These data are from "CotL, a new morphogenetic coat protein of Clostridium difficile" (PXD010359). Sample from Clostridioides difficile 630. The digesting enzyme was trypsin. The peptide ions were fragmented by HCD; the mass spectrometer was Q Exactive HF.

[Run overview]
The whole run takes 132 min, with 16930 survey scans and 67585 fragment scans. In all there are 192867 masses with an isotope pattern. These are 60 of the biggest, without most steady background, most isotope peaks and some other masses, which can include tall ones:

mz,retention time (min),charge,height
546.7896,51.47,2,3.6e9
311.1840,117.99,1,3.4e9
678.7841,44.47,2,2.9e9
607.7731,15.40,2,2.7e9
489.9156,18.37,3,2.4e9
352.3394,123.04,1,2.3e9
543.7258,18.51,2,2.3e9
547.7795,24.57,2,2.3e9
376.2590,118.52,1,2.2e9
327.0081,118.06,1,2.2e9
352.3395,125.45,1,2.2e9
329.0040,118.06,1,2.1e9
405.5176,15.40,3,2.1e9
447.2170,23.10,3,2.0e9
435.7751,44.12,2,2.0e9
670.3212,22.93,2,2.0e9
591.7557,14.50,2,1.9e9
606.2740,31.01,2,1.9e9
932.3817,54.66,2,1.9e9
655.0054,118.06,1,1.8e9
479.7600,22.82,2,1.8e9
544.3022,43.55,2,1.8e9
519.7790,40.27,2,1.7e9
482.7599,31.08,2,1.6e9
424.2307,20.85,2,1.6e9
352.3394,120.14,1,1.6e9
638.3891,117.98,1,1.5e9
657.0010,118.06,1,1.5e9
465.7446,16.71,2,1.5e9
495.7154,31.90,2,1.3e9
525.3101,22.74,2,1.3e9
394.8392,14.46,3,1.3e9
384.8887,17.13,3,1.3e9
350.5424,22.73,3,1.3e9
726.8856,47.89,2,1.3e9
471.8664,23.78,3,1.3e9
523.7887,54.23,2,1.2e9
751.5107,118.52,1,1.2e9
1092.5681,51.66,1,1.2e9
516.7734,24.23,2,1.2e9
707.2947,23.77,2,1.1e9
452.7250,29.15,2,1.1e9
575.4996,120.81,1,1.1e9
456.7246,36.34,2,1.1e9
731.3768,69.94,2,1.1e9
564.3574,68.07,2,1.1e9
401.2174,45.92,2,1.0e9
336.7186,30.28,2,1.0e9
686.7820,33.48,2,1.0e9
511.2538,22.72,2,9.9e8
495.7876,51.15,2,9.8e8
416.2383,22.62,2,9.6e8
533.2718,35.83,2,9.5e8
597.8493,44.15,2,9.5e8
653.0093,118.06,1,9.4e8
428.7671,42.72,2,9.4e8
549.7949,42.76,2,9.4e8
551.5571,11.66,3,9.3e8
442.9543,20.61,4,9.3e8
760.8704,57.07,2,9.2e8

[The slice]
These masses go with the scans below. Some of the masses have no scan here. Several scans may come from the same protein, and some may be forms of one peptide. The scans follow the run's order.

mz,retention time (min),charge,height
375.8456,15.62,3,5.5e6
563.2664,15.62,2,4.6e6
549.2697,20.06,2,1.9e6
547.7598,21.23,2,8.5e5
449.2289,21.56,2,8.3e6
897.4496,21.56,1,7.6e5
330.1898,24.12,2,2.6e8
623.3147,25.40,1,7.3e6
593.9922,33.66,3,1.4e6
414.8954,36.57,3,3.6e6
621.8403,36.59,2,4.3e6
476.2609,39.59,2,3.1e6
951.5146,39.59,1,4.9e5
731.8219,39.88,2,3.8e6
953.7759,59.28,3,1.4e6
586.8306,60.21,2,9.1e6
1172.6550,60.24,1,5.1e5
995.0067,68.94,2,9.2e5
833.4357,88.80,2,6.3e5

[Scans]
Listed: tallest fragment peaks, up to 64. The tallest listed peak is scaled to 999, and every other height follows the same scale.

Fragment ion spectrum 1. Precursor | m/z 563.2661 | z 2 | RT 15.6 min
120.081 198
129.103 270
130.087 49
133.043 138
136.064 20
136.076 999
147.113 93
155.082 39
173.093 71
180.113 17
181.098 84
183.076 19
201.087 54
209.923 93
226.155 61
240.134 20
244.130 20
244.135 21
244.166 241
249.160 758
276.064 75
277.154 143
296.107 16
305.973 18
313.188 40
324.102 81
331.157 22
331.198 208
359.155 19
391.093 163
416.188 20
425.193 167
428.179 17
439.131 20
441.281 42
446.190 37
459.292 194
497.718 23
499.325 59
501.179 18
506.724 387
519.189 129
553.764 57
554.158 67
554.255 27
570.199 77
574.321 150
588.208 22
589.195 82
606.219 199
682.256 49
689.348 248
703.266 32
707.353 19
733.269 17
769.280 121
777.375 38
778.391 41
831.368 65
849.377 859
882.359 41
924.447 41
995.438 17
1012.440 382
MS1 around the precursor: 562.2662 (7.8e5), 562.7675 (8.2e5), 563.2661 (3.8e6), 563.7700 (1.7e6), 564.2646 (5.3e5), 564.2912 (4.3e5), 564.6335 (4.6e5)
What each peak is: 147.113 y1 +K | 244.166 y2 +P | 331.198 y3 +S | 459.292 y4 +K | 574.321 y5 +D | 689.348 y6 +D | 849.377 y7 +C[Carbamidomethyl] | 425.193 y7++ | 1012.440 y8 +Y | 506.724 y8++ | 277.154 b2 +IY | 882.359 b7 | 129.103 y1-H2O | 130.087 y1-NH3 | 226.155 y2-H2O | 313.188 y3-H2O | 441.281 y4-H2O | 831.368 y7-H2O | 416.188 y7-H2O++ | 497.718 y8-H2O++ | 249.160 a2 | 554.255 parent-H2O++ | 244.130 internal DK | 276.064 internal C[Carbamidomethyl]D | 296.107 internal YC[Carbamidomethyl]-CO | 324.102 internal YC[Carbamidomethyl] | 359.155 internal DDK | 391.093 internal C[Carbamidomethyl]DD | 439.131 internal YC[Carbamidomethyl]D | 446.190 internal DDKS | 519.189 internal C[Carbamidomethyl]DDK | 554.158 internal YC[Carbamidomethyl]DD | 133.043 immonium C(cam) | 136.076 immonium Y
Match: IYC[Carbamidomethyl]DDKSPK (confidence 99%)

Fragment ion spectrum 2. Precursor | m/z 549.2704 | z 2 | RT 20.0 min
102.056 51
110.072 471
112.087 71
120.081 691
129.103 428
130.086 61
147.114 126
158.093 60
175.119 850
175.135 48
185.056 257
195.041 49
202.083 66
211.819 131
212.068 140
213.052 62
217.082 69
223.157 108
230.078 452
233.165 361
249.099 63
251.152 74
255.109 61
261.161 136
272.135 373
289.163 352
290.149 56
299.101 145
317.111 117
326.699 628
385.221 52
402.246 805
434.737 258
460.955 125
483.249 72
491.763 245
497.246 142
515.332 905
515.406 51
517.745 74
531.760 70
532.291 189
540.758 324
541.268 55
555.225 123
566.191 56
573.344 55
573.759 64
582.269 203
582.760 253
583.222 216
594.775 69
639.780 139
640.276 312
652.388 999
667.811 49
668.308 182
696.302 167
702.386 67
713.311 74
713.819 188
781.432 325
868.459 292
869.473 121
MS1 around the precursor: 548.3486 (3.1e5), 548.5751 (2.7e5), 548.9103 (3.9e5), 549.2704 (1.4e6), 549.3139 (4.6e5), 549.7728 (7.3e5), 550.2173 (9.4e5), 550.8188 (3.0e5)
What each peak is: 175.119 y1 +R | 289.163 y2 +N | 402.246 y3 +I | 515.332 y4 +I | 652.388 y5 +H | 326.699 y5++ | 781.432 y6 +E | 868.459 y7 +S | 434.737 y7++ | 491.763 y8++ +N | 230.078 b2 +DN | 317.111 b3 +S | 696.302 b6 +EHI | 158.093 y1-NH3 | 272.135 y2-NH3 | 385.221 y3-NH3 | 483.249 y8-NH3++ | 212.068 b2-H2O | 213.052 b2-NH3 | 299.101 b3-H2O | 566.191 b5-NH3 | 202.083 a2 | 540.758 parent-NH3++ | 217.082 internal SE | 223.157 internal HI-CO | 251.152 internal HI | 102.056 immonium E | 110.072 immonium H | 112.087 immonium R-NH3
Match: DNSEHIINR (confidence 99%)

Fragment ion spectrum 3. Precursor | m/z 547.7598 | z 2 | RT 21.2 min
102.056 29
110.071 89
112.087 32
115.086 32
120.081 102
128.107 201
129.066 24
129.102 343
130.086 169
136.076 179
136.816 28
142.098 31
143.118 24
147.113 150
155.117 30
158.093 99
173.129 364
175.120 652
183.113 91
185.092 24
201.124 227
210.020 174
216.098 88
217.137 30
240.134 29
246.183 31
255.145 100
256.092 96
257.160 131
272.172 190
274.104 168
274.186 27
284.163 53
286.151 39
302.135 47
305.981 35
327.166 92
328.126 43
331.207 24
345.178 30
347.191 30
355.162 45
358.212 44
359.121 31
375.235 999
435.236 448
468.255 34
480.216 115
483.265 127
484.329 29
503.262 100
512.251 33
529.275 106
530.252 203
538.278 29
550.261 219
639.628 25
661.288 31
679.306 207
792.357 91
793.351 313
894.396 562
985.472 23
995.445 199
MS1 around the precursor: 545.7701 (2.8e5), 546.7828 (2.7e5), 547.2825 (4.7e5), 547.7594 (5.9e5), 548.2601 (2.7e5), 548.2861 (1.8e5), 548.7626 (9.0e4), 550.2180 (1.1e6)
What each peak is: 175.120 y1 +R | 272.172 y2 +P | 435.236 y3 +Y | 550.261 y4 +D | 679.306 y5 +E | 793.351 y6 +N | 894.396 y7 +T | 995.445 y8 +T | 201.124 b2 +VT | 158.093 y1-NH3 | 255.145 y2-NH3 | 183.113 b2-H2O | 284.163 b3-H2O | 173.129 a2 | 216.098 internal TN | 359.121 internal NED | 102.056 immonium E | 112.087 immonium R-NH3 | 136.076 immonium Y
Match: VTTNEDYPR (confidence 99%)

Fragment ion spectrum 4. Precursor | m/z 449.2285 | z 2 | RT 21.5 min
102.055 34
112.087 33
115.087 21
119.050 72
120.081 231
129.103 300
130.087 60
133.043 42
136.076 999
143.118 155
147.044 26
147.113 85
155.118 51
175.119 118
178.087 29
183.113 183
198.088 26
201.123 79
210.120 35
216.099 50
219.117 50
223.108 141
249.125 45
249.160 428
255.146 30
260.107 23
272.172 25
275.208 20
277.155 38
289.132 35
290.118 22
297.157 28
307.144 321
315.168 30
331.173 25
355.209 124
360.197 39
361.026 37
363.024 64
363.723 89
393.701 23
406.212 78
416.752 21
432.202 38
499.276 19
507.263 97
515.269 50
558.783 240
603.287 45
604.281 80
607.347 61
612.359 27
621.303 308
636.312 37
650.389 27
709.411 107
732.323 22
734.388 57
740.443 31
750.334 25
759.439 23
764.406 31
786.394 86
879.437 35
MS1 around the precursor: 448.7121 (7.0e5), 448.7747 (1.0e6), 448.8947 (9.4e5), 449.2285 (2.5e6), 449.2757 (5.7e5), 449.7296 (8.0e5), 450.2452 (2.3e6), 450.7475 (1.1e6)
What each peak is: 147.113 y1 +K | 307.144 y2 +C[Carbamidomethyl] | 406.212 y3 +V | 507.263 y4 +T | 621.303 y5 +N | 734.388 y6 +I | 277.155 b2 +YI | 129.103 y1-H2O | 130.087 y1-NH3 | 289.132 y2-H2O | 290.118 y2-NH3 | 603.287 y5-H2O | 604.281 y5-NH3 | 249.160 a2 | 183.113 internal TV-H2O | 198.088 internal NT-H2O | 201.123 internal TV | 216.099 internal NT | 260.107 internal VC[Carbamidomethyl] | 297.157 internal NTV-H2O | 315.168 internal NTV | 133.043 immonium C(cam) | 136.076 immonium Y
Match: YINTVC[Carbamidomethyl]K (confidence 99%)

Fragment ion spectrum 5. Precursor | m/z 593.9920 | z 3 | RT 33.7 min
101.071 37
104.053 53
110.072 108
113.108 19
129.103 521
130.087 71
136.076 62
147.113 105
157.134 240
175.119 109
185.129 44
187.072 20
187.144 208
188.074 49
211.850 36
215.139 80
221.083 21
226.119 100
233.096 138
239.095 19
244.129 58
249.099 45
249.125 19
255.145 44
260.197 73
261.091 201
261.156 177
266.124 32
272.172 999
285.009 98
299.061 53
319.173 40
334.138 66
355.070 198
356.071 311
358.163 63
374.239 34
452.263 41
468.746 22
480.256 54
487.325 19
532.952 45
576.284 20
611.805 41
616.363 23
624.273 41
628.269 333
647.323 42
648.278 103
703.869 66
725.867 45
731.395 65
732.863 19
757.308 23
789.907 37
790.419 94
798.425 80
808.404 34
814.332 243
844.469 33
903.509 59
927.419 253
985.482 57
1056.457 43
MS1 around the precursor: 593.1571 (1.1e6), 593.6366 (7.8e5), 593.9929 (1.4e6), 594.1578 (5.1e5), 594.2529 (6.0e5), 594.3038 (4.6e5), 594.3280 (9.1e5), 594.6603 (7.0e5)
What each peak is: 147.113 y1 +K | 261.156 y2 +N | 374.239 y3 +I | 487.325 y4 +L | 616.363 y5 +E | 731.395 y6 +D | 844.469 y7 +I | 798.425 y13++ | 185.129 b2 +AL | 808.404 b7 | 468.746 b8++ +K | 647.323 b11++ +IDE | 703.869 b12++ +L | 129.103 y1-H2O | 130.087 y1-NH3 | 244.129 y2-NH3 | 725.867 y12-NH3++ | 789.907 y13-NH3++ | 157.134 a2 | 358.163 internal IDE | 110.072 immonium H
Match: ALKENHDKIDELINK (confidence 99%)

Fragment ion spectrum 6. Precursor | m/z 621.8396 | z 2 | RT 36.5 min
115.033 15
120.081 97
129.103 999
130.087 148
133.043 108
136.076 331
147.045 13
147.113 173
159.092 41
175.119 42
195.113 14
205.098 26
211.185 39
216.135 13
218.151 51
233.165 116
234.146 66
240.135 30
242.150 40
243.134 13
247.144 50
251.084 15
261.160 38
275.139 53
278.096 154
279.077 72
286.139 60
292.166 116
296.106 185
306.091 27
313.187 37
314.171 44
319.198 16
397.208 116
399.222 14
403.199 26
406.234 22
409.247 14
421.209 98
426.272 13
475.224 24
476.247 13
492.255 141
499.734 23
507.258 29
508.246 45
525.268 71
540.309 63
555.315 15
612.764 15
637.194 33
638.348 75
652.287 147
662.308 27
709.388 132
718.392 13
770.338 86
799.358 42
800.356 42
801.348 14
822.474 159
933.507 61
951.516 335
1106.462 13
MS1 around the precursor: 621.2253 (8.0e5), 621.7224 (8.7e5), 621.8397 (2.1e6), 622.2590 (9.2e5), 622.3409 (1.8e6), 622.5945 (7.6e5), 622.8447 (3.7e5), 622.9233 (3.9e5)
What each peak is: 147.113 y1 +K | 234.146 y2 +S | 397.208 y3 +Y | 525.268 y4 +Q | 638.348 y5 +L | 709.388 y6 +A | 822.474 y7 +L | 951.516 y8 +E | 540.309 y9++ +K | 292.166 b2 +YK | 421.209 b3 +E | 129.103 y1-H2O | 130.087 y1-NH3 | 216.135 y2-H2O | 507.258 y4-H2O | 508.246 y4-NH3 | 933.507 y8-H2O | 275.139 b2-NH3 | 403.199 b3-H2O | 242.150 internal LQ | 243.134 internal EL | 313.187 internal ALQ | 314.171 internal ELA | 426.272 internal LALQ | 136.076 immonium Y
Match: YKELALQYSK (confidence 99%)

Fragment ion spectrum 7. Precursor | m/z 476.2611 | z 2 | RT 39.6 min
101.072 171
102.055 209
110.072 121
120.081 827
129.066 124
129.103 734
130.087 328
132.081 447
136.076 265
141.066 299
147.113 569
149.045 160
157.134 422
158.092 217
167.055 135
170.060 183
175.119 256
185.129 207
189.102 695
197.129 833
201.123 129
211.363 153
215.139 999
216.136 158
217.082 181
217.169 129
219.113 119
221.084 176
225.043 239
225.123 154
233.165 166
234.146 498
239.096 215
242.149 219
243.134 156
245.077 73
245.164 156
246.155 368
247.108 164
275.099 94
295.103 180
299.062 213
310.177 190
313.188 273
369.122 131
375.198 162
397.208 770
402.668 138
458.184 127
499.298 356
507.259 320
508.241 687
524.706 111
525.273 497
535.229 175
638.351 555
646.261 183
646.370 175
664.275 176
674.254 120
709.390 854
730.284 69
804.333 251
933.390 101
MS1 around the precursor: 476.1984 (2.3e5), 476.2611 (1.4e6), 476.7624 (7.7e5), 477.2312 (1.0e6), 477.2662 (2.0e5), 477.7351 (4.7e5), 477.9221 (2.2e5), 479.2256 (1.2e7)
Compared with scan 6, the neutral mass is about 291.16 Da lighter. The peaks in common include scan 6's y1, y2, y3, y4, y5 and y6.
What each peak is: 147.113 y1 +K | 234.146 y2 +S | 397.208 y3 +Y | 525.273 y4 +Q | 638.351 y5 +L | 709.390 y6 +A | 243.134 b2 +EL | 129.103 y1-H2O | 130.087 y1-NH3 | 216.136 y2-H2O | 507.259 y4-H2O | 508.241 y4-NH3 | 225.123 b2-H2O | 102.055 a1 | 215.139 a2 | 313.188 internal ALQ | 101.072 immonium Q | 136.076 immonium Y
Match: ELALQYSK (confidence 99%)

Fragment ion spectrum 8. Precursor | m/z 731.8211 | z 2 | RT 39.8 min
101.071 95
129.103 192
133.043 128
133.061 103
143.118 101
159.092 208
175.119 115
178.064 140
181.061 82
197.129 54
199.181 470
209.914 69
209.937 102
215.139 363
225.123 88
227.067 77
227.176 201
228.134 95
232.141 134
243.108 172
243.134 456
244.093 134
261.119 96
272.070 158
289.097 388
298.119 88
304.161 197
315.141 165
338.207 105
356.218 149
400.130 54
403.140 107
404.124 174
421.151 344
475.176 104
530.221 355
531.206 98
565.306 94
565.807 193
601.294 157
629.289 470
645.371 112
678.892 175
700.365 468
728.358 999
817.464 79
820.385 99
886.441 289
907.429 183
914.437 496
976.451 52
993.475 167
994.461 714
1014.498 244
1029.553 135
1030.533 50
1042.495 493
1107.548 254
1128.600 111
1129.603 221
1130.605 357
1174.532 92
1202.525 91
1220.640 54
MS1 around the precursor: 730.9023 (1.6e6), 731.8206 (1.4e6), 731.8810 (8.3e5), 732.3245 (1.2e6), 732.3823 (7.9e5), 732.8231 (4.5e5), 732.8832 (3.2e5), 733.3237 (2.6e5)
What each peak is: nothing assigned
Match: unassigned

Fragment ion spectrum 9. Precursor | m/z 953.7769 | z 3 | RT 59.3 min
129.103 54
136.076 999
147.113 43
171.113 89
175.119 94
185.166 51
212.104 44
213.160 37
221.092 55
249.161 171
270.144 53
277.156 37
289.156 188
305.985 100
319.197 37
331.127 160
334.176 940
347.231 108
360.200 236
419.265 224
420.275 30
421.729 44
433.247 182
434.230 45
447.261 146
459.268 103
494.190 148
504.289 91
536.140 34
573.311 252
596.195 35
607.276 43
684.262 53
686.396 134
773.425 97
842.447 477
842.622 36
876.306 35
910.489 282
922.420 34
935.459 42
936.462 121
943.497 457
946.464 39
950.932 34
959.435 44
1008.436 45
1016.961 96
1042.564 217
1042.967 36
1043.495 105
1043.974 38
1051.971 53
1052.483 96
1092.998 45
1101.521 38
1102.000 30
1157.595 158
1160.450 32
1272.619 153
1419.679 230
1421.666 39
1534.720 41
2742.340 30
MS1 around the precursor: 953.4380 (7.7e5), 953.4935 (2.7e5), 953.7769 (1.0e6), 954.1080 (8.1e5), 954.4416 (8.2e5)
What each peak is: nothing assigned
Match: none found

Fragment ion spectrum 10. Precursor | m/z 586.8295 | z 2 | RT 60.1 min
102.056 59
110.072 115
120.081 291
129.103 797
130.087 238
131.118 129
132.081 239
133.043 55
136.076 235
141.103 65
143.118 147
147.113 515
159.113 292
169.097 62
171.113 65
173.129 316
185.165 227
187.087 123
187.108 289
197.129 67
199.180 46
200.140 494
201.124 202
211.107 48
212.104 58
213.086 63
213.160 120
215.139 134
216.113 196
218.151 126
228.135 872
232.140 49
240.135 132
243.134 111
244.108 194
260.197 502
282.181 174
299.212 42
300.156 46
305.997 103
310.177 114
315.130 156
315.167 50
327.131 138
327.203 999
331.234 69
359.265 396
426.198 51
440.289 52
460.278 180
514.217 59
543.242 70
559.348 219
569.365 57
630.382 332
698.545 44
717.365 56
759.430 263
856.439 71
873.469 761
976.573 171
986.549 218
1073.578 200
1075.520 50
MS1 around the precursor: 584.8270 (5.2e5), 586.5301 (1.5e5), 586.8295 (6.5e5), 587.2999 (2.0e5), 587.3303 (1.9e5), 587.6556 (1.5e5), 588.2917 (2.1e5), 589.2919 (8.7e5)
What each peak is: 147.113 y1 +K | 218.151 y2 +A | 331.234 y3 +L | 460.278 y4 +E | 559.348 y5 +V | 630.382 y6 +A | 759.430 y7 +E | 873.469 y8 +N | 986.549 y9 +I | 1073.578 y10 +S | 187.108 b2 +VS | 129.103 y1-H2O | 130.087 y1-NH3 | 200.140 y2-H2O | 201.124 y2-NH3 | 856.439 y8-NH3 | 169.097 b2-H2O | 282.181 b3-H2O | 159.113 a2 | 300.156 internal EAV | 315.130 internal NEA | 315.167 internal SIN | 102.056 immonium E
Match: VSINEAVELAK (confidence 99%)

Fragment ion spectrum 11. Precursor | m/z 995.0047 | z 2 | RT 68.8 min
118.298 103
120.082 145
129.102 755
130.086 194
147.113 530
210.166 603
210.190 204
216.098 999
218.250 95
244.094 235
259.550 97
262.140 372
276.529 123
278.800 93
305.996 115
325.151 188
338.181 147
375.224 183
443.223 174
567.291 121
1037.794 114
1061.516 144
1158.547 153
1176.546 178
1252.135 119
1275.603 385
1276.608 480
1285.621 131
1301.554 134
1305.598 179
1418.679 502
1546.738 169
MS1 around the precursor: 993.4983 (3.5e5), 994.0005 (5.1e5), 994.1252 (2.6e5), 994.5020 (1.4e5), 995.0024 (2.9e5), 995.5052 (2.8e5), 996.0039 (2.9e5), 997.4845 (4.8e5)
What each peak is: 147.113 y1 +K | 262.140 y2 +D | 375.224 y3 +I | 1061.516 y9 | 1176.546 y10 +D | 1305.598 y11 +E | 1418.679 y12 +L | 216.098 b2 +NT | 443.223 b4 +NL | 1158.547 b10 | 129.102 y1-H2O | 130.086 y1-NH3
Match: NTNLKLEDTEIEDVIDK (confidence 99%)

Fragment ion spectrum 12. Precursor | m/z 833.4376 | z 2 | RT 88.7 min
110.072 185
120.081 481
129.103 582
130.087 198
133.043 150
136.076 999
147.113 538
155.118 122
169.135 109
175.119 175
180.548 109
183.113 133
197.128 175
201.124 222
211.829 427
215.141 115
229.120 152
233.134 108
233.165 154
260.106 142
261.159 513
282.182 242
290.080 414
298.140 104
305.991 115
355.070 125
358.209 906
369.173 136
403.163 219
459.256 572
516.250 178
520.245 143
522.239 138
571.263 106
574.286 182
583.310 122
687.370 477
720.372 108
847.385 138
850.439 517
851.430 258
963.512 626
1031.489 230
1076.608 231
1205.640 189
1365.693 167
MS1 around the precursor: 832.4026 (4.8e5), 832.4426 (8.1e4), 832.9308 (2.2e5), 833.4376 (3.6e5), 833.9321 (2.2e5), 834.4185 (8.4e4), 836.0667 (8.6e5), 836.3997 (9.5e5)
What each peak is: 147.113 y1 +K | 261.159 y2 +N | 358.209 y3 +P | 459.256 y4 +T | 574.286 y5 +D | 687.370 y6 +L | 850.439 y7 +Y | 963.512 y8 +L | 1076.608 y9 +I | 1205.640 y10 +E | 1365.693 y11 +C[Carbamidomethyl] | 201.124 b2 +LS | 129.103 y1-H2O | 130.087 y1-NH3 | 183.113 b2-H2O | 282.182 b3-H2O | 571.263 b5-H2O | 229.120 internal LD | 260.106 internal VC[Carbamidomethyl] | 290.080 internal C[Carbamidomethyl]E | 403.163 internal C[Carbamidomethyl]EI | 516.250 internal C[Carbamidomethyl]EIL | 133.043 immonium C(cam) | 136.076 immonium Y
Match: LSVC[Carbamidomethyl]EILYLDTPNK with an M+1 precursor (confidence 99%)

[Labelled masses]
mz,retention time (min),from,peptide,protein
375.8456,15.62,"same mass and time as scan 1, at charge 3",IYC[Carbamidomethyl]DDKSPK,nusB
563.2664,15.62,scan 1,IYC[Carbamidomethyl]DDKSPK,nusB
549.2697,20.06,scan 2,DNSEHIINR,nusB
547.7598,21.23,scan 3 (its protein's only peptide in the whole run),VTTNEDYPR,uvrC (rests on one peptide)
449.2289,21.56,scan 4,YINTVC[Carbamidomethyl]K,nusB
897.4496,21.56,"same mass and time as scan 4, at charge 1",YINTVC[Carbamidomethyl]K,nusB
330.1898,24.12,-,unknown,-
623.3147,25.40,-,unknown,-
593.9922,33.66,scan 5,ALKENHDKIDELINK,nusB
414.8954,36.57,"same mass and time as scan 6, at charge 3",YKELALQYSK,nusB
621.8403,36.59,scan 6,YKELALQYSK,nusB
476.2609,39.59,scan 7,ELALQYSK,nusB
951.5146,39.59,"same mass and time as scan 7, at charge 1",ELALQYSK,nusB
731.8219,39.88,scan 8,unknown,-
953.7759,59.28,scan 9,unknown,-
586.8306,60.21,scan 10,VSINEAVELAK,nusB
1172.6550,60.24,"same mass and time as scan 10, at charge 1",VSINEAVELAK,nusB
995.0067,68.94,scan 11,NTNLKLEDTEIEDVIDK,nusB
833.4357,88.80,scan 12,LSVC[Carbamidomethyl]EILYLDTPNK with an M+1 precursor,nusB

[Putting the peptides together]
- Scans 1, 2, 4, 5, 6, 7, 10, 11 and 12: 9 peptides of Transcription antitermination protein NusB (nusB, Q18B61). These scans cover residues 43-78, 80-101 and 121-154 of its 169 residues.